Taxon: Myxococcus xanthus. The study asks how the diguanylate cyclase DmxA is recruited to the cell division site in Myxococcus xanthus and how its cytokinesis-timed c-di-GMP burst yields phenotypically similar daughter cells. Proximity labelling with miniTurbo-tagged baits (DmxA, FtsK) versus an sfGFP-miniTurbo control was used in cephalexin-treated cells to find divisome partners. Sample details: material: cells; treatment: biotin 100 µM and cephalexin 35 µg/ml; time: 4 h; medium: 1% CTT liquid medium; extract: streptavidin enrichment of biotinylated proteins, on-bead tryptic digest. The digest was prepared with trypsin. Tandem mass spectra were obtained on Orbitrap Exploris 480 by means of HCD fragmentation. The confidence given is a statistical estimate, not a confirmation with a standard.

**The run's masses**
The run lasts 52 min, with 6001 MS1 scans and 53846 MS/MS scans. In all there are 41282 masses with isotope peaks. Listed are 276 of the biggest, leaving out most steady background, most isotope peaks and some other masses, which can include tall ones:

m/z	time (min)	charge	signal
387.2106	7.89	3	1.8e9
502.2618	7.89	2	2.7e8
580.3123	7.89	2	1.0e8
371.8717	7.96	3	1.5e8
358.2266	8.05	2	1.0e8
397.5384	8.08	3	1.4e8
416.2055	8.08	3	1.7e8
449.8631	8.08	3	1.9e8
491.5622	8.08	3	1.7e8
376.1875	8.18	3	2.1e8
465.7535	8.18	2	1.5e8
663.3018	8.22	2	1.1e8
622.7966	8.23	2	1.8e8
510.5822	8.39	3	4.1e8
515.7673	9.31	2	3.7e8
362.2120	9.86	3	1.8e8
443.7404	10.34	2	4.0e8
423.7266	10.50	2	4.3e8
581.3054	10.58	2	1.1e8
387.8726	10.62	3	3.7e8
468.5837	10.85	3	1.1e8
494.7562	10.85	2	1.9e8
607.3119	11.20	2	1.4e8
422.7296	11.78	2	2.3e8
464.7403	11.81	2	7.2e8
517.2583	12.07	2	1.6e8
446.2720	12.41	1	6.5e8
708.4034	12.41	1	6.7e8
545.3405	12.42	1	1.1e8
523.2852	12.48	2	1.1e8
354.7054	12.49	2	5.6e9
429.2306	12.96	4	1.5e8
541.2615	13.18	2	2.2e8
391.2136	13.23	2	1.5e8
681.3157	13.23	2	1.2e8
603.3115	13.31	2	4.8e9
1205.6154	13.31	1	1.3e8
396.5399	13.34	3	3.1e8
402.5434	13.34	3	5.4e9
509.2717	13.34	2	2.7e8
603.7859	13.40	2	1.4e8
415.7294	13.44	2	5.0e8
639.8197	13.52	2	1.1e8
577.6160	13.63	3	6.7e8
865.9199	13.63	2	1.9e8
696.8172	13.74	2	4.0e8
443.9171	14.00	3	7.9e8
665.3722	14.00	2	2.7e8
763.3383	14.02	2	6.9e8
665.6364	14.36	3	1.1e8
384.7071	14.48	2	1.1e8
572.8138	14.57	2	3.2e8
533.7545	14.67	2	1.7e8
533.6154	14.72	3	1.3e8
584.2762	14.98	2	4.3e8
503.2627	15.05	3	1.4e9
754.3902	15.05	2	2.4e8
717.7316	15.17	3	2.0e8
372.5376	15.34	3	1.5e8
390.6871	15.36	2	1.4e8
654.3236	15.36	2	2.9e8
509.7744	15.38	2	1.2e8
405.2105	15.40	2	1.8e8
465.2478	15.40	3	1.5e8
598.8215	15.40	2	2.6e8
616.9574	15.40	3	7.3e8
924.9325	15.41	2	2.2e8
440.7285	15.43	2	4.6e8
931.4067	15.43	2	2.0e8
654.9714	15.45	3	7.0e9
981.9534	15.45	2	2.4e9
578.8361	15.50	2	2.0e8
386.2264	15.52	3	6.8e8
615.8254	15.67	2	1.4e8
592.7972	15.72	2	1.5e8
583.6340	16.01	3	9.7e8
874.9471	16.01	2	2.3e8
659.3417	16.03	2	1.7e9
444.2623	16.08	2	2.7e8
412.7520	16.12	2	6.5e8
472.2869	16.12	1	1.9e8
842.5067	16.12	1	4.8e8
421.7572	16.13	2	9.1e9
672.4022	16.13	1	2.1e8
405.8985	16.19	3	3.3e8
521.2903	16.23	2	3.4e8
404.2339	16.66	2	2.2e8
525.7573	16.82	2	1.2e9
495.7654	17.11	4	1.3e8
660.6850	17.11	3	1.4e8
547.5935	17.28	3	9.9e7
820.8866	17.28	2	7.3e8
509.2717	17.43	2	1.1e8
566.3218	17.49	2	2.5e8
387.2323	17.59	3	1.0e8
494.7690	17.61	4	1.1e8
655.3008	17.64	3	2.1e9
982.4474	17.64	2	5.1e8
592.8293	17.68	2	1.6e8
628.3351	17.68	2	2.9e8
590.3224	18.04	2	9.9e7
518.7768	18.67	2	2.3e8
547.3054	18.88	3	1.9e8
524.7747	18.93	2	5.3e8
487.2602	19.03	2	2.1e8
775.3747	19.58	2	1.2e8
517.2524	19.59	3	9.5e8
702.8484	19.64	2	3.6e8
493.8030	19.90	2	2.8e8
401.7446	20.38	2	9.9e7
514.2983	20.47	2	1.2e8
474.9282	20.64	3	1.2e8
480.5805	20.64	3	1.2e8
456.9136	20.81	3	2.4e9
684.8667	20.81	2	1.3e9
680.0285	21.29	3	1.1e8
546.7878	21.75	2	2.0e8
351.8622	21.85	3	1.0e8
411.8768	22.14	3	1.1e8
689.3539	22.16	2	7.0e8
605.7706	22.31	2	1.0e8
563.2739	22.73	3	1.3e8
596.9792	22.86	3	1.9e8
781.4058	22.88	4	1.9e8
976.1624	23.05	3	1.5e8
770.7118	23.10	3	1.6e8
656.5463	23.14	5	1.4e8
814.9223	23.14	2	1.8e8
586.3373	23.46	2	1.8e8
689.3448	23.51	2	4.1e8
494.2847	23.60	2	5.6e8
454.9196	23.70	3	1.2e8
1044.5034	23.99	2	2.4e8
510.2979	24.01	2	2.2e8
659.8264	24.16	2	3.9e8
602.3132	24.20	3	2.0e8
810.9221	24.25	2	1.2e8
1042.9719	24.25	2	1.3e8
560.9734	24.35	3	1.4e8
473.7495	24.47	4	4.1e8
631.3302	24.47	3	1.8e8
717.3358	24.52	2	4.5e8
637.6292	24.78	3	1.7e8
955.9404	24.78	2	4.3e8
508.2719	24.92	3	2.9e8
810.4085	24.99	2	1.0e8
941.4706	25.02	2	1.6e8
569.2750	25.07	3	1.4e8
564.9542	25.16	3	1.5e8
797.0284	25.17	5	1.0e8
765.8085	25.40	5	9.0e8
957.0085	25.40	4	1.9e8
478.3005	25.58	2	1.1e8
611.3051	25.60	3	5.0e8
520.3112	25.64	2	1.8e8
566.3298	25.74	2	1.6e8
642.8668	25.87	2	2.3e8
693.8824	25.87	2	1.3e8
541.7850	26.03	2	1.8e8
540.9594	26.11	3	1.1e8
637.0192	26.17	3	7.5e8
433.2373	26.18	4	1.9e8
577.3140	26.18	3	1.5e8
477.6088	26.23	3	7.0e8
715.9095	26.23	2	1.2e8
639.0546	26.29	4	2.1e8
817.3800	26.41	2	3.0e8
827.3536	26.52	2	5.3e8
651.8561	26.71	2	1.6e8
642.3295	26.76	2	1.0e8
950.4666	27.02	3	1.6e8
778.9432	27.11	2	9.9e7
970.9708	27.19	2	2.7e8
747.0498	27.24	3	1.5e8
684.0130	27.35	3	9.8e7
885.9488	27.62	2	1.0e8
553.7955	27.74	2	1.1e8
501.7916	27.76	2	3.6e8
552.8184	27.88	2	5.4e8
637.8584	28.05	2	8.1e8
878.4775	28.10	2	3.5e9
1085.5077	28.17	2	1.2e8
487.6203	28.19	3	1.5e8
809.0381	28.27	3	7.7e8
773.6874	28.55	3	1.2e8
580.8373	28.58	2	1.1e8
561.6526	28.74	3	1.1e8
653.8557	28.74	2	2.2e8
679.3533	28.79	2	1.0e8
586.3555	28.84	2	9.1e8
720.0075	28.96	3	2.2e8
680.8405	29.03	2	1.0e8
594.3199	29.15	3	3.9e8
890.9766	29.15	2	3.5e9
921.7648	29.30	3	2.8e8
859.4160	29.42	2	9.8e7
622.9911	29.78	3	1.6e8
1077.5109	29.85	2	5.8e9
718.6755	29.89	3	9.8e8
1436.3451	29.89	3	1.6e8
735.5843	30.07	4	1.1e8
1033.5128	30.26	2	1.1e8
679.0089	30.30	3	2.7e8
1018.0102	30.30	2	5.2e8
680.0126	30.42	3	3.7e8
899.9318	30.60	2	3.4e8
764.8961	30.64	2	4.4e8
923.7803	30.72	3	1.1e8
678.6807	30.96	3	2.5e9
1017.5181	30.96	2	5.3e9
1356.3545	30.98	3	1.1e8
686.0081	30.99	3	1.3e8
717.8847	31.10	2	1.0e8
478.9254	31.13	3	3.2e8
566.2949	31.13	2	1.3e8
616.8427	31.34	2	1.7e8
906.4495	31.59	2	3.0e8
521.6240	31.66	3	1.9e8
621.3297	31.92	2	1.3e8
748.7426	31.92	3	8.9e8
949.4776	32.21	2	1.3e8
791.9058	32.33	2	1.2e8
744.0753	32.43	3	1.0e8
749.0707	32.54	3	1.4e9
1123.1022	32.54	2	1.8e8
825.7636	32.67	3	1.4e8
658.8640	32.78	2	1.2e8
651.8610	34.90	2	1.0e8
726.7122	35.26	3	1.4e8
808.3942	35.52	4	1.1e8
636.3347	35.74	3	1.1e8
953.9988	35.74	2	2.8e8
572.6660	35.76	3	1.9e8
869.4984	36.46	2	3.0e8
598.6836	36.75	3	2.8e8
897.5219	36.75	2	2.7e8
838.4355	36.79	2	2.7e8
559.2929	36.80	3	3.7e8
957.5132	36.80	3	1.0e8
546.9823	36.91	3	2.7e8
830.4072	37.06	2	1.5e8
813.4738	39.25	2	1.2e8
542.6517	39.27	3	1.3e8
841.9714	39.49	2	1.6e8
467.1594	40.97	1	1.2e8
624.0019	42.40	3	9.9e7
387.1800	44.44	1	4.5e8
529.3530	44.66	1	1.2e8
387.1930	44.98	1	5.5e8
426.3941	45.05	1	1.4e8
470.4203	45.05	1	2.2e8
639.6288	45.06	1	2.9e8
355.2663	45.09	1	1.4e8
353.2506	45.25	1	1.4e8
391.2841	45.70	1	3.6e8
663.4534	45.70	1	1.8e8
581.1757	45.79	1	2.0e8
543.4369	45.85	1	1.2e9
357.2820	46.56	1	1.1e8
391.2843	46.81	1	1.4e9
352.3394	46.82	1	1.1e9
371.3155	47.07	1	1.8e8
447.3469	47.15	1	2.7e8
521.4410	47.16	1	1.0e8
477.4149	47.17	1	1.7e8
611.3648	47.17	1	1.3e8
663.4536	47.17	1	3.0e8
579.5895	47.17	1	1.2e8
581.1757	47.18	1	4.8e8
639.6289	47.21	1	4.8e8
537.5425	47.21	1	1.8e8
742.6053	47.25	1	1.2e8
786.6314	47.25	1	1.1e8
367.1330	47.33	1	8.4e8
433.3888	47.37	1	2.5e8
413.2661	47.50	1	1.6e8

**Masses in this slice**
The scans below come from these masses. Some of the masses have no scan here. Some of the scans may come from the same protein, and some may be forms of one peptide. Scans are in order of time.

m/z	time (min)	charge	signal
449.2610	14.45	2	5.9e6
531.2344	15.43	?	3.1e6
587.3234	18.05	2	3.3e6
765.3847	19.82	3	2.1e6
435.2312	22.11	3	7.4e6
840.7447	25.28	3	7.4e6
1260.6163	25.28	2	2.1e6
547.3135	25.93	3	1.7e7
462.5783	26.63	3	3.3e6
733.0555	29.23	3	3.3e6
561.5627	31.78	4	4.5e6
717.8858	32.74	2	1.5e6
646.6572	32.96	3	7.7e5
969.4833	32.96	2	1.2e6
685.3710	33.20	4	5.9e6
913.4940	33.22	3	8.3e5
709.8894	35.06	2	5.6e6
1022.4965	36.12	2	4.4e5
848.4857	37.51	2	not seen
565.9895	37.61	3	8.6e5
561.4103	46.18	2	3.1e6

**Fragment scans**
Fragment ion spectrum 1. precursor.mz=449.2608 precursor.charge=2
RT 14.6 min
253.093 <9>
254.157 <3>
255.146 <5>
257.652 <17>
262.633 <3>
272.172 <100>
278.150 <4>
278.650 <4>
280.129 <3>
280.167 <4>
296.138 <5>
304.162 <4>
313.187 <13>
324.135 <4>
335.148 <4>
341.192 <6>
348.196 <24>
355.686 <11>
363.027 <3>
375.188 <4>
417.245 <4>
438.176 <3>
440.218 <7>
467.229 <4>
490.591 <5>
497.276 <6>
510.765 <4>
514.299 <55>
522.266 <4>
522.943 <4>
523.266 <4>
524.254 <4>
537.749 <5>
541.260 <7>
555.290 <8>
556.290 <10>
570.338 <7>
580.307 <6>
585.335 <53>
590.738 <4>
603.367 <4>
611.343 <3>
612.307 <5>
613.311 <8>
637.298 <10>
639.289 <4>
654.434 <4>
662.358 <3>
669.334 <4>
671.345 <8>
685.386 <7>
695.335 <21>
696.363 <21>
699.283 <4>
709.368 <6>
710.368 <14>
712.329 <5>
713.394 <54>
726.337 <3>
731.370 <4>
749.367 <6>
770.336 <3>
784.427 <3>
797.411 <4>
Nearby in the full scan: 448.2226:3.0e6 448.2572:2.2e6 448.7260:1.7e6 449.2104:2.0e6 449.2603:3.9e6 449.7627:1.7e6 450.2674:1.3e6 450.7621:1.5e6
Marked peaks:
mz,ion
304.162,y2 +ER
417.245,y3 +L
514.299,y4 +P
257.652,y4^2
585.335,y5 +A
713.394,y6 +Q
313.187,b3 +ALQ
497.276,y4-17
696.363,y6-17
348.196,y6-18^2
Possible peptides: {"ALQAPLER": "99%"}

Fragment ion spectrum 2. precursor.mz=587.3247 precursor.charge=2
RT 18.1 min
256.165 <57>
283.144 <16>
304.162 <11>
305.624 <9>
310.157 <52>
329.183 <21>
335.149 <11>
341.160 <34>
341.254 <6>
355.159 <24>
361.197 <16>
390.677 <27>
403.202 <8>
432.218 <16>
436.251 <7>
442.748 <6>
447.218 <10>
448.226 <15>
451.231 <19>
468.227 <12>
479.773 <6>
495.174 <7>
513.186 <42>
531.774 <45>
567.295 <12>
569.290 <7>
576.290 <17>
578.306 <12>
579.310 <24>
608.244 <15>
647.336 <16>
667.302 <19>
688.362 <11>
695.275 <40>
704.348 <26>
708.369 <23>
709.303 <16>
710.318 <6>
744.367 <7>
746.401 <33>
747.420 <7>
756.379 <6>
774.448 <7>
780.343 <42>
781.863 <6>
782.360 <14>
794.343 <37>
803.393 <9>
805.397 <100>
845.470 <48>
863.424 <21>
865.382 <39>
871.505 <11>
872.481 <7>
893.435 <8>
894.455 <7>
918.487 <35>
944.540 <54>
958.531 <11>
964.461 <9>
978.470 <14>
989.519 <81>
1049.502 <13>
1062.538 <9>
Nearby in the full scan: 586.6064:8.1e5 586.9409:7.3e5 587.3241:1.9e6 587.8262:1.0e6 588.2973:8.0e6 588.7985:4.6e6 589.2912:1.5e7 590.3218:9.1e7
Marked peaks:
mz,ion
335.149,y2 +C[+57.0215]R
576.290,y4 +QI
704.348,y5 +Q
805.397,y6 +T
403.202,y6^2
918.487,y7 +I
989.519,y8 +A
256.165,b3 +AIA
451.231,y7-17^2
Possible peptides: {"AIAITQQIC[+57.0215]R": "99%"}
Probably mixed in: HGASC[+57.0215]PVAIAVSC[+57.0215]SADR, 3+, precursor 586.61. Ions: b5 513.186, y5 608.244, y6 695.275, b7 709.303, b8 780.343, y7 794.343, y8 865.382, b10 964.461, y9 978.470, y10 1049.502

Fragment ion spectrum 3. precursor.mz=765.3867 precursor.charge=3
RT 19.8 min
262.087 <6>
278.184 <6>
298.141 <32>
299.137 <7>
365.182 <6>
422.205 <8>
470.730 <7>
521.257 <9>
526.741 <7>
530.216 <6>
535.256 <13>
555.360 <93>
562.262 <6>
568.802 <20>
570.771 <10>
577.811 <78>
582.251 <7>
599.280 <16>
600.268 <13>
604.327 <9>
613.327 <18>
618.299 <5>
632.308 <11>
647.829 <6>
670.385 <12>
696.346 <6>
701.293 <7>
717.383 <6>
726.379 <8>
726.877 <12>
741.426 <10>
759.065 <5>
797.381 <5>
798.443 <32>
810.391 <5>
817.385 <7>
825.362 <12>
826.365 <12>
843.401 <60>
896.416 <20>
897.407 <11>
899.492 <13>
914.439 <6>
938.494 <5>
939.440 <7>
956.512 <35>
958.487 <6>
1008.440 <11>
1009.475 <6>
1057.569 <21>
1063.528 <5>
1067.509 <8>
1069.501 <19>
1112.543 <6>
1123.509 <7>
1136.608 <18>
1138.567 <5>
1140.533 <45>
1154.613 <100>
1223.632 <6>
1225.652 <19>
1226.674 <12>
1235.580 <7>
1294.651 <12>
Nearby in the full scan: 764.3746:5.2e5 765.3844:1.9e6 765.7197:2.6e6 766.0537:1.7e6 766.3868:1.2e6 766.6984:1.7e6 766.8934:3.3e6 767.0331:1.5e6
Marked peaks:
mz,ion
555.360,y5
278.184,y5^2
670.385,y6 +D
741.426,y7 +A
798.443,y8 +G
899.492,y9 +T
956.512,y10 +G
1057.569,y11 +T
1154.613,y12 +P
577.811,y12^2
1225.652,y13 +A
613.327,y13^2
726.379,y15^2 +PE
632.308,b6
365.182,b7^2 +P
843.401,b8 +N
422.205,b8^2
470.730,b9^2 +P
1069.501,b10 +E
535.256,b10^2
1140.533,b11 +A
570.771,b11^2
938.494,y10-18
1136.608,y12-18
568.802,y12-18^2
604.327,y13-18^2
826.365,b8-17
526.741,b10-17^2
1123.509,b11-17
562.262,b11-17^2
1112.543,a11
298.141,internal PEA
299.137,internal SPN
726.877,y15^2 M+1
Possible peptides: {"MIKGDSPNPEAPTGTGADPLIGR": "99%"}

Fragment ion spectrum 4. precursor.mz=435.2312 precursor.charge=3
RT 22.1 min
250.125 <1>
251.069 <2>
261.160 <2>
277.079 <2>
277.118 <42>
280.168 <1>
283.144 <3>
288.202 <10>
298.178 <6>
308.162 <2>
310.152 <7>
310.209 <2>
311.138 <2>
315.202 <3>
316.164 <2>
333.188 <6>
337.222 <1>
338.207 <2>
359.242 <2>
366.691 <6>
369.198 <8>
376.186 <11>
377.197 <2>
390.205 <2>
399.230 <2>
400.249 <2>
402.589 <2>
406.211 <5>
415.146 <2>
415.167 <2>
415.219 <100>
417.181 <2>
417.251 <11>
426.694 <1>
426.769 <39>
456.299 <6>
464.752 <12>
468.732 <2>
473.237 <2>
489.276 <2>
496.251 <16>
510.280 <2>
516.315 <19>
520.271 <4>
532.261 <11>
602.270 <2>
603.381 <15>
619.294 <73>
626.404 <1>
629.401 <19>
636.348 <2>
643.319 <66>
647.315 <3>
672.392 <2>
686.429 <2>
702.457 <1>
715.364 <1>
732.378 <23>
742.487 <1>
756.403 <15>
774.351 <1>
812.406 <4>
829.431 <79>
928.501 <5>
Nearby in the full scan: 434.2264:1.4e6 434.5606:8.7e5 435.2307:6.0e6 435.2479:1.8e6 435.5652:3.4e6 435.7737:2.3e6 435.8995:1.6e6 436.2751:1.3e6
Marked peaks:
mz,ion
369.198,y3 +HGR
532.261,y4 +Y
619.294,y5 +S
310.152,y5^2
732.378,y6 +I
366.691,y6^2
829.431,y7 +P
415.219,y7^2
928.501,y8 +V
464.752,y8^2
376.186,b3 +VFE
602.270,y5-17
812.406,y7-17
406.211,y7-18^2
520.271,y9-18^2
277.118,internal FE
280.168,internal PIS-18
298.178,internal PIS
473.237,internal FEVP
Possible peptides: {"VFEVPISYHGR": "99%"}
Probably mixed in: ILFYTGR, 2+, precursor 435.25. Ions: y3 333.188, y4 496.251, y5 643.319, y6 756.403

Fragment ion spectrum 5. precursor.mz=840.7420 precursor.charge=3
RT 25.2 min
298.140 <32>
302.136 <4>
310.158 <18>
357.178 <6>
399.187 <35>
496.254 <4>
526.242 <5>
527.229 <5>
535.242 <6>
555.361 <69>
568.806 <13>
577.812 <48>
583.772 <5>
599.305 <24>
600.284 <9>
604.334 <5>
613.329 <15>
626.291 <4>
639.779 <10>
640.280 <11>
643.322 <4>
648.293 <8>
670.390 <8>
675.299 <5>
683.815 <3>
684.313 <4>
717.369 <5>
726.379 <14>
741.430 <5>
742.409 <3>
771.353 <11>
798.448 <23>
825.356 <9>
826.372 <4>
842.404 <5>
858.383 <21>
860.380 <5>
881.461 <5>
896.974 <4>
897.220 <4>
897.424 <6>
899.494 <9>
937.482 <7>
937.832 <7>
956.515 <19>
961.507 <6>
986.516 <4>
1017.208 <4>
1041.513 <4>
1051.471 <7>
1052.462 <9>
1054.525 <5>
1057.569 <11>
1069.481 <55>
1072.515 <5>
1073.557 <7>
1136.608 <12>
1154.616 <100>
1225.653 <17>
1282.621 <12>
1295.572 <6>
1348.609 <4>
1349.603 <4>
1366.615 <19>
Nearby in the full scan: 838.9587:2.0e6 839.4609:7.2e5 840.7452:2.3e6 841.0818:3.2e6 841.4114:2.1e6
Marked peaks: -
Possible peptides: no confident match

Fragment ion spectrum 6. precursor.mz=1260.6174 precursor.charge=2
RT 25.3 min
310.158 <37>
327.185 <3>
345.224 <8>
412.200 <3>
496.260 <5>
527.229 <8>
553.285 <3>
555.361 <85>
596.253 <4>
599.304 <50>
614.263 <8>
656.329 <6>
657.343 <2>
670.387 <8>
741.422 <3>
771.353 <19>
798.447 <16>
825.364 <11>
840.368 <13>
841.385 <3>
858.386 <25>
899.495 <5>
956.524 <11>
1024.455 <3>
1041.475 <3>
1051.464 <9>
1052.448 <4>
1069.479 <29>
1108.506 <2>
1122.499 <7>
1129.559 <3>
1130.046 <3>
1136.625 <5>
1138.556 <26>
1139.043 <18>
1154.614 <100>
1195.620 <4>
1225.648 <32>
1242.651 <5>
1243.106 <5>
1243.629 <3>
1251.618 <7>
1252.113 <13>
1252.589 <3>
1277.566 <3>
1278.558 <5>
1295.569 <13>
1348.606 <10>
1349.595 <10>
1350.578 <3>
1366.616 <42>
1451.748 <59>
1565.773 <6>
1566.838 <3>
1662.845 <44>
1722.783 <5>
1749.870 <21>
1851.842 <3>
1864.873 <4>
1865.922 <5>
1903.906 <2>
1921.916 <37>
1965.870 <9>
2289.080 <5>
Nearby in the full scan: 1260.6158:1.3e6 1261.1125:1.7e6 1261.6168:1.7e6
Marked peaks:
mz,ion
345.224,y3 +IGR
555.361,y5 +PL
670.387,y6 +D
741.422,y7 +A
798.447,y8 +G
899.495,y9 +T
956.524,y10 +G
1154.614,y12 +PT
1225.648,y13 +A
1451.748,y15 +PE
1662.845,y17 +PN
1749.870,y18 +S
1921.916,y20 +GD
1138.556,y21^2 +K[+226.0776]
599.304,b3 +MIK[+226.0776]
656.329,b4 +G
771.353,b5 +D
858.386,b6 +S
1069.479,b8 +PN
1295.569,b10 +PE
1366.616,b11 +A
1722.783,b15
1965.870,b18 +GAD
2289.080,b21 +PLI
1903.906,y20-18
1129.559,y21-18^2
1130.046,y21-17^2
840.368,b6-18
1051.464,b8-18
1052.448,b8-17
1277.566,b10-18
1278.558,b10-17
1348.606,b11-18
1349.595,b11-17
1251.618,precursor-18^2
1252.113,precursor-17^2
412.200,internal K[+226.0776]G
527.229,internal K[+226.0776]GD
614.263,internal K[+226.0776]GDS
Possible peptides: {"MIK[+226.0776]GDSPNPEAPTGTGADPLIGR": "30%", "none of these": "70%"}

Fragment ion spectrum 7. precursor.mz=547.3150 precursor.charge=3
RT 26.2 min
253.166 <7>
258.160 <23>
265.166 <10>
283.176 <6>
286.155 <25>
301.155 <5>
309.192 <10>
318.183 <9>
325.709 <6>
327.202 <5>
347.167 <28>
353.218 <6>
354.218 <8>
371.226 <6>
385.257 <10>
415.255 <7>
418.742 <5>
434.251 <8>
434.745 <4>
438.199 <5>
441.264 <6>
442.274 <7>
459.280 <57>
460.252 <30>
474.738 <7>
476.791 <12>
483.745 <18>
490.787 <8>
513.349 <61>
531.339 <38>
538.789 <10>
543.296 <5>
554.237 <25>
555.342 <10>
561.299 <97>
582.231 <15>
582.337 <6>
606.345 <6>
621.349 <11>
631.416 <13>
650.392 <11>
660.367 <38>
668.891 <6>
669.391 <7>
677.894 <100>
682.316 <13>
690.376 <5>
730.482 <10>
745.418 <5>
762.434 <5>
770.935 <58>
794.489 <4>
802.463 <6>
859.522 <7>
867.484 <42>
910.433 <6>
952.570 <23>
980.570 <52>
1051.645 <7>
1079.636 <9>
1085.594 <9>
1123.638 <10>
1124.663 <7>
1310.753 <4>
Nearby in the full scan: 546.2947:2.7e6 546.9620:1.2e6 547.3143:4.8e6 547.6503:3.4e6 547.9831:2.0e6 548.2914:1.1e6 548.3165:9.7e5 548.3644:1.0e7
Marked peaks: -
Possible peptides: unknown

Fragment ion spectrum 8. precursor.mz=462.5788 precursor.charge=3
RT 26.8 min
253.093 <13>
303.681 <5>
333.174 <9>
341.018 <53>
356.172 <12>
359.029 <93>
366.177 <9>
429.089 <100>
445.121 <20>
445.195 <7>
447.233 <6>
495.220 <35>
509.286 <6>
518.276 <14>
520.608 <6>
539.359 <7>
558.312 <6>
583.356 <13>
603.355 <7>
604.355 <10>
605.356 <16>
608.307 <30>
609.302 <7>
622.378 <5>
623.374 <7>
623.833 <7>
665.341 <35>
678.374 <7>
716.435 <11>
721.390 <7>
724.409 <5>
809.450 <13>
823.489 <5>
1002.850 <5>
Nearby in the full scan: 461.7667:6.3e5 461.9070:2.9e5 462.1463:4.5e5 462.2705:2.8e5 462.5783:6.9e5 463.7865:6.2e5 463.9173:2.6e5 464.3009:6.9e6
Marked peaks:
mz,ion
447.233,y3 +HYK
518.276,y4 +A
665.341,y5 +F
333.174,y5^2
253.093,b2 +DH
366.177,b3 +I
495.220,b4 +E
608.307,b5 +L
721.390,b6 +I
558.312,y9-18^2
356.172,internal FAH
Possible peptides: {"DHIELIFAHYK": "99%"}

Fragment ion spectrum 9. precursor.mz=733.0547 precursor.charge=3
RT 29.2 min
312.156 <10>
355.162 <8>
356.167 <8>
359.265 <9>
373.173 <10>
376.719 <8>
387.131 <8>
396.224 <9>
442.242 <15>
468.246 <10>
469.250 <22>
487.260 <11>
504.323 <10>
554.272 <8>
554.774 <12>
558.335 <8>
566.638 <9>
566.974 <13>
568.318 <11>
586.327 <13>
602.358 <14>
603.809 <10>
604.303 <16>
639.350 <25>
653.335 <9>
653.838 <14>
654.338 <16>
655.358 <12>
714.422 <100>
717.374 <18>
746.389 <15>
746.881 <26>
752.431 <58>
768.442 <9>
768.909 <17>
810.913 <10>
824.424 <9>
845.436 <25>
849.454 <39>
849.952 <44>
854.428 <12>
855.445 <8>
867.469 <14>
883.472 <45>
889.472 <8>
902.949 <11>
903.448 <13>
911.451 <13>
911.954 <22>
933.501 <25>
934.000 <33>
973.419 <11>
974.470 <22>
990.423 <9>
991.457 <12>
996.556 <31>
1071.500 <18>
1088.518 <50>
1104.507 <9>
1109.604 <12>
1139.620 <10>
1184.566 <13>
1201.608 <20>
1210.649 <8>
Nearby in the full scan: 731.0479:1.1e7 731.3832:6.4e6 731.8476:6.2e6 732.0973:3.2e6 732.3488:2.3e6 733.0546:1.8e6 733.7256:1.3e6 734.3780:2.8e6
Marked peaks:
mz,ion
359.265,y3 +LVK
602.358,y5 +QD
717.374,y6 +D
845.436,y7 +Q
974.470,y8 +E
1088.518,y9 +N
1201.608,y10 +L
639.350,b6
752.431,b7 +I
376.719,b7^2
883.472,b8 +M
442.242,b8^2
996.556,b9 +L
1071.500,y9-17
396.224,internal PANI
Possible peptides: {"DLKPANIMLLNEQDQDLVK": "99%"}

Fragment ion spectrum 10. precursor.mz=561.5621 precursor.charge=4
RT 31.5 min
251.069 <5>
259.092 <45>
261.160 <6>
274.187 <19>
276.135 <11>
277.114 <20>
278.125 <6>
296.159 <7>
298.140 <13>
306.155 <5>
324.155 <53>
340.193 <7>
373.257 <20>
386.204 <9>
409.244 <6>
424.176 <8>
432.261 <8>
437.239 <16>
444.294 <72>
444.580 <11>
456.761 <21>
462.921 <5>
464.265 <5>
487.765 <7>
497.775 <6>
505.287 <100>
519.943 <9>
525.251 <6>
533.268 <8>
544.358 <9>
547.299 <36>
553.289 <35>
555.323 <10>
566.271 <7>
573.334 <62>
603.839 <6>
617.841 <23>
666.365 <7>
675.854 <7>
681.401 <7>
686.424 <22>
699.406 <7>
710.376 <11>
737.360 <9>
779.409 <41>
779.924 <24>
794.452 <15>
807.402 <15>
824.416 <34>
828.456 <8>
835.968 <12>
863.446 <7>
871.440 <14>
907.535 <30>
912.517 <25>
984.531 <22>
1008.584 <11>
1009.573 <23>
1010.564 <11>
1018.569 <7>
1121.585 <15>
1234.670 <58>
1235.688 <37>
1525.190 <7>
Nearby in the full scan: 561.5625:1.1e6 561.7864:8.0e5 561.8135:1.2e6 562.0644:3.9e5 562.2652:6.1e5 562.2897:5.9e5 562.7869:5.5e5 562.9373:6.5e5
Marked peaks:
mz,ion
274.187,y2 +VR
373.257,y3 +V
444.294,y4 +A
573.334,y5 +E
686.424,y6 +I
912.517,y8 +PE
456.761,y8^2
1009.573,y9 +P
505.287,y9^2
699.406,y18^3
276.135,b2 +FQ
871.440,b7
984.531,b8 +L
1121.585,b9 +H
1234.670,b10 +I
617.841,b10^2
666.365,b11^2 +P
444.580,b11^3
779.409,b13^2 +PE
519.943,b13^3
835.968,b14^2 +I
555.323,y5-18
324.155,internal PPE
437.239,internal IPPE
Possible peptides: {"FQQVRPDLHIPPEIEAVVR": "99%"}

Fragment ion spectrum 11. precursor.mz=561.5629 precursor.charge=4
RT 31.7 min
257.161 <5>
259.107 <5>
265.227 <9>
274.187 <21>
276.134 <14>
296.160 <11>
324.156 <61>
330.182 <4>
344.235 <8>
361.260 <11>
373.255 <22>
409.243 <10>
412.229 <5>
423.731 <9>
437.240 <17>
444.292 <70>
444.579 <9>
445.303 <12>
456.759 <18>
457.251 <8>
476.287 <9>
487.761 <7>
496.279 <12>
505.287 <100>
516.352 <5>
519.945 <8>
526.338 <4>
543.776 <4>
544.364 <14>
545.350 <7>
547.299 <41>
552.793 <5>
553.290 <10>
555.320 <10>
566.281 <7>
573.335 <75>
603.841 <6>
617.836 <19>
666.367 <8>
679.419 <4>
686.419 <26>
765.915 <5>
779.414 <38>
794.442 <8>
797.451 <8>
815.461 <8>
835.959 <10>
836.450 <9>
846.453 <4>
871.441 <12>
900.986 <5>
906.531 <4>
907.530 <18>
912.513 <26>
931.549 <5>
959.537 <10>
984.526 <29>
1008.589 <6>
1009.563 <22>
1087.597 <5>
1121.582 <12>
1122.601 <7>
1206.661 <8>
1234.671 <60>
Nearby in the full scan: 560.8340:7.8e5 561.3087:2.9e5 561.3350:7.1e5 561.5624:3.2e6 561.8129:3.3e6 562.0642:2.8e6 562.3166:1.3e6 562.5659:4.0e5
The same precursor as scan 10 and at about the same time. Recurring here: that scan's y3, y4, y5, y6, y8, y8^2, y9 and y9^2.
Marked peaks:
mz,ion
274.187,y2 +VR
373.255,y3 +V
444.292,y4 +A
573.335,y5 +E
686.419,y6 +I
815.461,y7 +E
912.513,y8 +P
456.759,y8^2
1009.563,y9 +P
505.287,y9^2
276.134,b2 +FQ
330.182,b5^2 +QVR
871.441,b7 +PD
984.526,b8 +L
1121.582,b9 +H
1234.671,b10 +I
617.836,b10^2
412.229,b10^3
666.367,b11^2 +P
444.579,b11^3
779.414,b13^2 +PE
519.945,b13^3
835.959,b14^2 +I
257.161,y2-17
555.320,y5-18
797.451,y7-18
496.279,y9-18^2
259.107,b2-17
324.156,internal PPE
437.240,internal IPPE
566.281,internal PPEIE
Possible peptides: {"FQQVRPDLHIPPEIEAVVR": "99%"}

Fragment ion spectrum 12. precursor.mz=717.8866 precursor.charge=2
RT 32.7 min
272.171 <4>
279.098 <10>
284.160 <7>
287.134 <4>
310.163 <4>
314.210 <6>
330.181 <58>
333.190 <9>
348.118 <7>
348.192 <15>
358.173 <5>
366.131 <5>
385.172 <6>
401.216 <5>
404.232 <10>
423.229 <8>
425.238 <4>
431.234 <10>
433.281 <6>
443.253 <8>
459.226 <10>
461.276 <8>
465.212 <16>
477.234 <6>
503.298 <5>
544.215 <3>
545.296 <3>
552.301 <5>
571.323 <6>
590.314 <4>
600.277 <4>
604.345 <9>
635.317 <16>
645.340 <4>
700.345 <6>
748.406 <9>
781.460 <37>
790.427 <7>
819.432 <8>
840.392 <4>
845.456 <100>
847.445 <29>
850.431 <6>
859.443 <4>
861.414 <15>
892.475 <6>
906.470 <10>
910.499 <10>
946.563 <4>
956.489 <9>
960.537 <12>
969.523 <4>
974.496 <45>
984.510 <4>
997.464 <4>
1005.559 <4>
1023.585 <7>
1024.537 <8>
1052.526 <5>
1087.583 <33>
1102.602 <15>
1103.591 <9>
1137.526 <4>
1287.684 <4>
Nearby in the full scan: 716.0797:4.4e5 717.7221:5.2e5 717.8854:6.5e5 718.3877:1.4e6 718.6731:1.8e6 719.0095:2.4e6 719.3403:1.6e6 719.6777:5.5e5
Marked peaks:
mz,ion
465.212,y5
635.317,y7 +GI
748.406,y8 +L
845.456,y9 +P
423.229,y9^2
974.496,y10 +E
1087.583,y11 +L
1287.684,y13 +SI
348.192,b3 +FSI
461.276,b4 +L
590.314,b5 +E
401.216,y5-64
571.323,y7-64
781.460,y9-64
910.499,y10-64
956.489,y10-18
1023.585,y11-64
330.181,b3-18
433.281,a4
314.210,internal SIL
Possible peptides: {"FSILEPLGIGGM[+15.9949]GK": "99%"}
Probably mixed in: YDSAPATDGSGTALGWTVAWK, 3+, precursor 718.68. Ions: b2 279.098, y2 333.190, b3 366.131, y4 503.298, y5 604.345, y6 790.427, y7 847.445

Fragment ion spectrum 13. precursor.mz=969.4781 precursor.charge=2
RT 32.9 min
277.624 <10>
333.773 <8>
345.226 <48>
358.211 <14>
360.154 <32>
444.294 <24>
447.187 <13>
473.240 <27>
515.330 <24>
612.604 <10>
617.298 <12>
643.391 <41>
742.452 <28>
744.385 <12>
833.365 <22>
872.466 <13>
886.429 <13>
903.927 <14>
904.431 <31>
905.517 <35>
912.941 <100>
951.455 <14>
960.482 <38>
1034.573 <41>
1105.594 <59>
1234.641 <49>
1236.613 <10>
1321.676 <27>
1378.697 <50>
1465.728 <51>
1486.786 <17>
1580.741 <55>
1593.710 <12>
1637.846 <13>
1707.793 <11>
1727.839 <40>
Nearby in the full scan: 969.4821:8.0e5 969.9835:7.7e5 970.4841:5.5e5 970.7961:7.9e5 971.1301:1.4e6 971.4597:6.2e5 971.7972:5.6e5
Marked peaks:
mz,ion
345.226,y3 +IGR
444.294,y4 +V
515.330,y5 +A
643.391,y6 +Q
742.452,y7 +V
905.517,y8 +Y
1034.573,y9 +E
1105.594,y10 +A
1234.641,y11 +E
1321.676,y12 +S
1378.697,y13 +G
1465.728,y14 +S
1580.741,y15 +D
1727.839,y16 +F
912.941,y17^2 +P
358.211,b3 +LPF
473.240,b4 +D
617.298,b6 +SG
833.365,b8 +SE
903.927,y17-18^2
904.431,y17-17^2
960.482,precursor-18^2
360.154,internal PFD
447.187,internal PFDS
Possible peptides: {"LPFDSGSEAEYVQAVIGR": "90%"}

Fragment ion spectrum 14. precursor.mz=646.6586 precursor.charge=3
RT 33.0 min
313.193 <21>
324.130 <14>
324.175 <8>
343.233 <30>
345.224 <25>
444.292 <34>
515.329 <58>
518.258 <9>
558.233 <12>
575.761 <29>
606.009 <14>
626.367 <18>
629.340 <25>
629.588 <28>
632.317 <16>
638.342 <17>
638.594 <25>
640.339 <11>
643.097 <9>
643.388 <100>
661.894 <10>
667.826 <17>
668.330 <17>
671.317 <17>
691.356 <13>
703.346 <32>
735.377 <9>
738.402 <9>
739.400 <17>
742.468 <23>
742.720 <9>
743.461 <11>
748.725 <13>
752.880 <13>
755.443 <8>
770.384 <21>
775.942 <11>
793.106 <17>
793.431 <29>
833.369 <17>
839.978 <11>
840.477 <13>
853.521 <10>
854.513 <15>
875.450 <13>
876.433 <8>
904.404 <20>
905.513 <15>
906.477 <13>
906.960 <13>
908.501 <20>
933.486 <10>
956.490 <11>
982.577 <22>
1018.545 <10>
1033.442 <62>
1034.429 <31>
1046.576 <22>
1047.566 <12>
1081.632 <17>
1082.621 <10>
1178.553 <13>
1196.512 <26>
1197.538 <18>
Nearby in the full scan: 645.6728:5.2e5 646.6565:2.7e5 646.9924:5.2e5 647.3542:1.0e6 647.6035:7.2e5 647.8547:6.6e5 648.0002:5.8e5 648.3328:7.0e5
The same neutral mass as scan 13, in a different charge state and at about the same time. The peaks in common include scan 13's b8, y3, y4, y5, y6 and y8.
Marked peaks:
mz,ion
345.224,y3 +IGR
444.292,y4 +V
515.329,y5 +A
643.388,y6 +Q
905.513,y8 +YV
833.369,b8
904.404,b9 +A
1033.442,b10 +E
1196.512,b11 +Y
626.367,y6-17
Possible peptides: {"LPFDSGSEAEYVQAVIGR": "90%"}
Probably mixed in: AHDYALVHQDIAAVVEASRPVPVK, 4+, precursor 647.10. Ions: b3 324.130, y3 343.233, b5 558.233, b6 671.317, b7 770.384, y8 853.521, y10 1081.632

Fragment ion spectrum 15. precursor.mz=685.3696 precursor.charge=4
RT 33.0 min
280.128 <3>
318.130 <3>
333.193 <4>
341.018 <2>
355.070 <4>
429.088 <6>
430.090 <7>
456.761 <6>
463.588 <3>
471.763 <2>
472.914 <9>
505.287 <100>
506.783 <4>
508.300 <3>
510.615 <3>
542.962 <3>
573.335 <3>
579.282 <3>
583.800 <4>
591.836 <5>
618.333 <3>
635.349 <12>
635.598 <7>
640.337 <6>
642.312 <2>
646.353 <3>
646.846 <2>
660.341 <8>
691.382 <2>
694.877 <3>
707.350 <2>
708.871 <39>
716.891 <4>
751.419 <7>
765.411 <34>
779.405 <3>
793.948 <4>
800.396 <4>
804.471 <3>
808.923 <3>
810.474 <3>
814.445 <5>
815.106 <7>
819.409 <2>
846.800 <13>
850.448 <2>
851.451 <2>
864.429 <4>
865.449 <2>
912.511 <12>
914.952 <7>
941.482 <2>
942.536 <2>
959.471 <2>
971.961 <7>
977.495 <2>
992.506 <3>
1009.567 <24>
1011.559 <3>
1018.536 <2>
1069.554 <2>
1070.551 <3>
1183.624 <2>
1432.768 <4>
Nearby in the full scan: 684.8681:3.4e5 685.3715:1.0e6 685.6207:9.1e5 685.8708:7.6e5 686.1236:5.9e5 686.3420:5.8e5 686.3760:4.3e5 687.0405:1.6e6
Against scan 11, this peptide measures about 495.23 Da heavier. The peaks in common include that scan's y5, y8, y8^2, y9 and y9^2. Shifted by that mass, divided by the ion's charge: scan 11's b10^2 to 865.449 (b15^2 here).
Marked peaks:
mz,ion
573.335,y5
912.511,y8 +PEI
456.761,y8^2
1009.567,y9 +P
505.287,y9^2
814.445,y21^3
846.800,y22^3 +P
635.349,y22^4
808.923,b14^2
865.449,b15^2 +I
1183.624,b21^2
280.128,b3-18
800.396,b14-17^2
635.598,y22^4 M+1
Possible peptides: {"EAPPTFQQVRPDLHIPPEIEAVVR": "90%"}

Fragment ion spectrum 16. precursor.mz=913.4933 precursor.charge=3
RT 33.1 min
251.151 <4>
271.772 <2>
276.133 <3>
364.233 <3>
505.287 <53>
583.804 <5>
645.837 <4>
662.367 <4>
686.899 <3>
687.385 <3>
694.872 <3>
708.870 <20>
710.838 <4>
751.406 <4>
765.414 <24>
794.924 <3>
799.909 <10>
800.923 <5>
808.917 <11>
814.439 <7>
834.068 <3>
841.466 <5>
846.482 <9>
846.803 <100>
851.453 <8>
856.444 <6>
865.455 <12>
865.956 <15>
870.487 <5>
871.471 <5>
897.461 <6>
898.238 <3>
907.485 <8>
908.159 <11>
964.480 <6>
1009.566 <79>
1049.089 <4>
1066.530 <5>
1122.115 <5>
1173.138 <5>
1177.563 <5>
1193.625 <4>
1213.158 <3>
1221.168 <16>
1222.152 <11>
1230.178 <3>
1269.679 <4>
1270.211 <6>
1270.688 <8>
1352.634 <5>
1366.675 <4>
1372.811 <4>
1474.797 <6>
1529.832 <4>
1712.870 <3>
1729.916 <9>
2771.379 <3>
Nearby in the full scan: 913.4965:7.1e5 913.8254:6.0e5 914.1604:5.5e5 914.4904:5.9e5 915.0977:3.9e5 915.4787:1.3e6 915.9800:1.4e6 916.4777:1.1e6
The same neutral mass as scan 15, at another charge and at about the same time. The peaks in common include scan 15's b14^2, b15^2, y9, y9^2 and y22^3.
Marked peaks:
mz,ion
1009.566,y9
505.287,y9^2
1372.811,y12 +LHI
686.899,y12^2
1122.115,y19^2
1221.168,y21^2 +PT
1269.679,y22^2 +P
846.803,y22^3
1366.675,b12
808.917,b14^2 +LH
1729.916,b15 +I
865.455,b15^2
799.909,b14-18^2
1712.870,b15-17
856.444,b15-18^2
907.485,precursor-18^3
364.233,internal LHI
865.956,b15^2 M+1
Possible peptides: {"EAPPTFQQVRPDLHIPPEIEAVVR": "90%"}

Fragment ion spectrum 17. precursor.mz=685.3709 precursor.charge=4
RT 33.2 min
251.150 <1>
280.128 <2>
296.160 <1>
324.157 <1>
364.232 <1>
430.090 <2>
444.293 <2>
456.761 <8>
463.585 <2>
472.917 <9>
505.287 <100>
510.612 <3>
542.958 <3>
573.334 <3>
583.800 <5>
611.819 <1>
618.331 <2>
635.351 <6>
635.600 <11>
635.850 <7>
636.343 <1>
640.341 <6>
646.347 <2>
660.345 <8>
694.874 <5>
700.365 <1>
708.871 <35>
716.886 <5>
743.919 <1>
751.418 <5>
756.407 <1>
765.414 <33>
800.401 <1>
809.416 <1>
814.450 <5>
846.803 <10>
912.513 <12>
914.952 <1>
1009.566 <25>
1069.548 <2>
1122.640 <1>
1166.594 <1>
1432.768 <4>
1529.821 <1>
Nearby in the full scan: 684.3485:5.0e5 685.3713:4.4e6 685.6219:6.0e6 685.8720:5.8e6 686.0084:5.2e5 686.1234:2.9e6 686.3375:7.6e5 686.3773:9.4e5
The same neutral mass as scan 16, in a different charge state and at about the same time. Shared peaks include scan 16's y9, y9^2 and y22^3.
Marked peaks:
mz,ion
444.293,y4
573.334,y5 +E
912.513,y8 +PEI
456.761,y8^2
1009.566,y9 +P
505.287,y9^2
1122.640,y10 +I
814.450,y21^3
846.803,y22^3 +P
635.351,y22^4
280.128,b3-18
800.401,b14-17^2
251.150,internal LH
296.160,internal PPT
324.157,internal PPE
364.232,internal LHI
635.600,y22^4 M+1
635.850,y22^4 M+2
Possible peptides: {"EAPPTFQQVRPDLHIPPEIEAVVR": "90%"}

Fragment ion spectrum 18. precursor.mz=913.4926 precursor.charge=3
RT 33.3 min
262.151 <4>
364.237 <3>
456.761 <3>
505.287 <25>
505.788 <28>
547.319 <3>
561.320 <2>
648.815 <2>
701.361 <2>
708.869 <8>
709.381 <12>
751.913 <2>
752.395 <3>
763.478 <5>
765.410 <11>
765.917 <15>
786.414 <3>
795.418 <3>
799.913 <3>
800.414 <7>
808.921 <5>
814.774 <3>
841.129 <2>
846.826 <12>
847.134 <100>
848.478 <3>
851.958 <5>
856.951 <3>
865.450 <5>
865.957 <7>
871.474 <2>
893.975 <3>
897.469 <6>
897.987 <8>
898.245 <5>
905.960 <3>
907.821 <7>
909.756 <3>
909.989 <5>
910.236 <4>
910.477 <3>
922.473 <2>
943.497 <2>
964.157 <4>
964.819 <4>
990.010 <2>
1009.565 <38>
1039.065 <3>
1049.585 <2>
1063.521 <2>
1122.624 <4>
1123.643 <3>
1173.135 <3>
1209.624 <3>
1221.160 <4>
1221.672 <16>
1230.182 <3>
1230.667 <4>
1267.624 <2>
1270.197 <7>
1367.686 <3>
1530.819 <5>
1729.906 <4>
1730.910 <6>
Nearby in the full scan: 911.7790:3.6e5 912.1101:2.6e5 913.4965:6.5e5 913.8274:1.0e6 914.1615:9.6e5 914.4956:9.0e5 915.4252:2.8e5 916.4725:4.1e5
The same neutral mass as scan 17, in a different charge state and at about the same time. Recurring here: scan 17's y8^2, y9 and y9^2.
Marked peaks:
mz,ion
456.761,y8^2
1009.565,y9 +P
505.287,y9^2
1221.160,y21^2
808.921,b14^2
1729.906,b15 +I
865.450,b15^2
799.913,b14-18^2
800.414,b14-17^2
856.951,b15-17^2
907.821,precursor-17^3
364.237,internal LHI
701.361,internal PTFQQV
505.788,y9^2 M+1
865.957,b15^2 M+1
1730.910,b15 M+1
Possible peptides: {"EAPPTFQQVRPDLHIPPEIEAVVR": "60%", "none of these": "40%"}

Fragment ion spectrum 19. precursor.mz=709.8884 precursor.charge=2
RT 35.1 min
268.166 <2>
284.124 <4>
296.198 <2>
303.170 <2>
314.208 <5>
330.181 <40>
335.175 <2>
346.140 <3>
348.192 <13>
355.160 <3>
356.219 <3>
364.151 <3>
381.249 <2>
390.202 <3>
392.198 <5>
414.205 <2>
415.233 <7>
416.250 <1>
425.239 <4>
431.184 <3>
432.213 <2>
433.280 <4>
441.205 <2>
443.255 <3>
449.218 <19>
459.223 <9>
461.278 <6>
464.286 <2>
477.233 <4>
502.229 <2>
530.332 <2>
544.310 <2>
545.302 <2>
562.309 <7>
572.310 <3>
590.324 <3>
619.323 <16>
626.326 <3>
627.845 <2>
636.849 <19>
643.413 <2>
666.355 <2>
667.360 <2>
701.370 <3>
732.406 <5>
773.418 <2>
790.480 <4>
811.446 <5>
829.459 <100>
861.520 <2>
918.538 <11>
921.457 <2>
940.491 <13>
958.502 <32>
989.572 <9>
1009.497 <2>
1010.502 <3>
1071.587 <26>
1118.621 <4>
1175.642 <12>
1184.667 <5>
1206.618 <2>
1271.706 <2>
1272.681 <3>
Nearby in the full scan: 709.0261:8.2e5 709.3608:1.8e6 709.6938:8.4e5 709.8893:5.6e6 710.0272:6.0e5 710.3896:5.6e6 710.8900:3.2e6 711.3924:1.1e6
Relative to scan 12, this peptide measures about 16.00 Da lighter. Shared peaks include scan 12's b3, b4 and b5. Moved by the same mass, divided by the ion's charge: that scan's y5 to 449.218, y7 to 619.323, y8 to 732.406, y9 to 829.459, y9^2 to 415.233.
Marked peaks:
mz,ion
335.175,y3 +MGK
392.198,y4 +G
449.218,y5 +G
562.309,y6 +I
619.323,y7 +G
732.406,y8 +L
829.459,y9 +P
415.233,y9^2
958.502,y10 +E
1071.587,y11 +L
1184.667,y12 +I
1271.706,y13 +S
348.192,b3 +FSI
461.278,b4 +L
590.324,b5 +E
940.491,y10-18
627.845,y13-17^2
330.181,b3-18
572.310,b5-18
433.280,a4
701.370,precursor-17^2
268.166,internal PLG
296.198,internal SIL-18
314.208,internal SIL
356.219,internal ILE
381.249,internal PLGI
Possible peptides: {"FSILEPLGIGGMGK": "99%"}

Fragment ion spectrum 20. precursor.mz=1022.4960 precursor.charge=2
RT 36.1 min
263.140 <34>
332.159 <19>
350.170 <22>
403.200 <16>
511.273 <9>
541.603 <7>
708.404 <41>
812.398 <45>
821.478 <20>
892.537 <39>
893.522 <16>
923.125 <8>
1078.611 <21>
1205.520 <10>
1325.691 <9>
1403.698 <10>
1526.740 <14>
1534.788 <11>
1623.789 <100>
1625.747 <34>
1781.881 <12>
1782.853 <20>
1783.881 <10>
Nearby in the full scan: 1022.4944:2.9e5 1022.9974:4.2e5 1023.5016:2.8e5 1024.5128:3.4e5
Marked peaks:
mz,ion
708.404,y6
821.478,y7 +L
892.537,y8 +A
1078.611,y9 +W
1526.740,y13
1623.789,y14 +P
812.398,y14^2
1781.881,y16 +SA
263.140,b2 +YV
350.170,b3 +S
332.159,b3-18
403.200,b4-18
Possible peptides: {"YVSAPSDDMWALGTVLYR": "90%"}

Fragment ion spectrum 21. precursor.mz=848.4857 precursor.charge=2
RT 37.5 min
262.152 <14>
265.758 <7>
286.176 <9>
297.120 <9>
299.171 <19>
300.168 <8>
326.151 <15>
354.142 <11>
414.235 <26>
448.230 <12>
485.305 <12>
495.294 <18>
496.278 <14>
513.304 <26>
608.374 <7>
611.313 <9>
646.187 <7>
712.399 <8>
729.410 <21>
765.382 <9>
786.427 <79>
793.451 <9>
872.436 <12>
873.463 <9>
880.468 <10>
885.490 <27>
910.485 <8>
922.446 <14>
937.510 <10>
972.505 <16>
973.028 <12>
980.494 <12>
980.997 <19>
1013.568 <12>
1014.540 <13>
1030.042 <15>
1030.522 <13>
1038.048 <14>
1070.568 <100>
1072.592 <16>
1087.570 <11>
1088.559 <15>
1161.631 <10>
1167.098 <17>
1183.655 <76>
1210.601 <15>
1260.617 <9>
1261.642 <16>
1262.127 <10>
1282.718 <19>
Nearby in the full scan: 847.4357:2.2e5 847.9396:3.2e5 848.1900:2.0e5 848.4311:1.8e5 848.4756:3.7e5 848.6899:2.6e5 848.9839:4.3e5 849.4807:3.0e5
Marked peaks:
mz,ion
262.152,y2 +SR
448.230,y3 +W
729.410,y6 +PLA
786.427,y7 +G
885.490,y8 +V
1013.568,y9 +Q
1070.568,y10 +G
1183.655,y11 +L
1282.718,y12 +V
286.176,b3 +TLA
414.235,b4 +Q
513.304,b5 +V
495.294,b5-18
496.278,b5-17
608.374,b6-18
793.451,b8-18
485.305,a5
299.171,internal AQV
Possible peptides: {"TLAQVLGQVGPLAWSR": "90%"}

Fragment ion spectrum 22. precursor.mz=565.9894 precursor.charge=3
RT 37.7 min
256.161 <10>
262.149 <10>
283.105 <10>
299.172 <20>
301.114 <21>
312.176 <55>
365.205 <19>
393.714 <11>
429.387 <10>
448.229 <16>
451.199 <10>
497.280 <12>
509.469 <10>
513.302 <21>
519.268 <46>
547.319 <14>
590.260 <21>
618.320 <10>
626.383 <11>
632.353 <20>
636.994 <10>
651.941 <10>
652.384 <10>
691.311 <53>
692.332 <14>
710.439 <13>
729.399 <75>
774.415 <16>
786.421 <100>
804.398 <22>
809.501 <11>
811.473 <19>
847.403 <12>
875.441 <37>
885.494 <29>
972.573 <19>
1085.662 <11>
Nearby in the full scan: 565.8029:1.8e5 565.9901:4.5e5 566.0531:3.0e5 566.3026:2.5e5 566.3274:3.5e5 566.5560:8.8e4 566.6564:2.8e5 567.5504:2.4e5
The same neutral mass as scan 21, at another charge and at about the same time. Recurring here: that scan's b5, y2, y3, y6, y7 and y8.
Marked peaks:
mz,ion
262.149,y2 +SR
448.229,y3 +W
519.268,y4 +A
632.353,y5 +L
729.399,y6 +P
365.205,y6^2
786.421,y7 +G
393.714,y7^2
885.494,y8 +V
513.302,b5
626.383,b6 +L
811.473,b8 +GQ
299.172,internal AQV
Possible peptides: {"TLAQVLGQVGPLAWSR": "99%"}

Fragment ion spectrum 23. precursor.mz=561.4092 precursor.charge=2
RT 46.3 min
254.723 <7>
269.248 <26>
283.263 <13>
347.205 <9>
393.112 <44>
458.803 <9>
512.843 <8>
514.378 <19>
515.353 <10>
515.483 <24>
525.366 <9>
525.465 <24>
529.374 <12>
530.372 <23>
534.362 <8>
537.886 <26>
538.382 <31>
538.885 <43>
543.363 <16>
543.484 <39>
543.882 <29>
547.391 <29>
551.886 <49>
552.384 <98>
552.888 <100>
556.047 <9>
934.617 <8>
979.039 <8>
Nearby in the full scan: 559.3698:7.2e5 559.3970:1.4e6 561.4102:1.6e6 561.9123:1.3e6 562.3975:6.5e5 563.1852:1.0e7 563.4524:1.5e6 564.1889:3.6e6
Marked peaks: -
Possible peptides: no reliable match

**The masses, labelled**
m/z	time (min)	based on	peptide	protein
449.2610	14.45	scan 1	ALQAPLER	non-specific serine/threonine protein kinase (Q1D8X6)
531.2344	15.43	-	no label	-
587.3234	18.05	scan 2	AIAITQQIC[+57.0215]R	non-specific serine/threonine protein kinase (Q1D8X6)
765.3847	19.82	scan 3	MIKGDSPNPEAPTGTGADPLIGR	non-specific serine/threonine protein kinase (Q1D8X6)
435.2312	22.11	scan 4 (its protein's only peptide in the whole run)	VFEVPISYHGR	Glycosyl transferase family 2 (A0AAE6KVL4) (rests on one peptide)
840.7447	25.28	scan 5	no label	-
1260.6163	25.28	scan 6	MIK[+226.0776]GDSPNPEAPTGTGADPLIGR (only a guess)	non-specific serine/threonine protein kinase (Q1D8X6), if the peptide is right
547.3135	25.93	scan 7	no label	-
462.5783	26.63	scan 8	DHIELIFAHYK	non-specific serine/threonine protein kinase (Q1D8X6)
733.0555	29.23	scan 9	DLKPANIMLLNEQDQDLVK	non-specific serine/threonine protein kinase (Q1D8X6)
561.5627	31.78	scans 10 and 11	FQQVRPDLHIPPEIEAVVR	non-specific serine/threonine protein kinase (Q1D8X6)
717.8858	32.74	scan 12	FSILEPLGIGGM[+15.9949]GK	non-specific serine/threonine protein kinase (Q1D8X6)
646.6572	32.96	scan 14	LPFDSGSEAEYVQAVIGR	Protein kinase (A0A7Y4MV01)
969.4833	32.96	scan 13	LPFDSGSEAEYVQAVIGR	Protein kinase (A0A7Y4MV01)
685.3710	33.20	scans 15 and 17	EAPPTFQQVRPDLHIPPEIEAVVR	non-specific serine/threonine protein kinase (Q1D8X6)
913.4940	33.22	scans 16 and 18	EAPPTFQQVRPDLHIPPEIEAVVR	non-specific serine/threonine protein kinase (Q1D8X6)
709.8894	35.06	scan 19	FSILEPLGIGGMGK	non-specific serine/threonine protein kinase (Q1D8X6)
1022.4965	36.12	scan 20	YVSAPSDDMWALGTVLYR	Protein kinase (A0A7Y4MV01)
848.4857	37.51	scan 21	TLAQVLGQVGPLAWSR	non-specific serine/threonine protein kinase (Q1D8X6)
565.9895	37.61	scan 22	TLAQVLGQVGPLAWSR	non-specific serine/threonine protein kinase (Q1D8X6)
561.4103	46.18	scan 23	no label	-

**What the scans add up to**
- Scans 1, 2, 3, 8, 9, 10, 11, 12, 15, 16, 17, 19, 21 and 22: 9 peptides of non-specific serine/threonine protein kinase (MXAN_2680, Q1D8X6). These scans cover residues 1-23, 29-42, 46-53, 116-141, 155-173 and 244-278 of its 685 residues. Scans 6 and 18 may belong here too.
- Scans 13, 14 and 20: 2 peptides of Protein kinase (HNV28_36375, A0A7Y4MV01). These scans cover residues 204-221 and 227-244 of its 655 residues.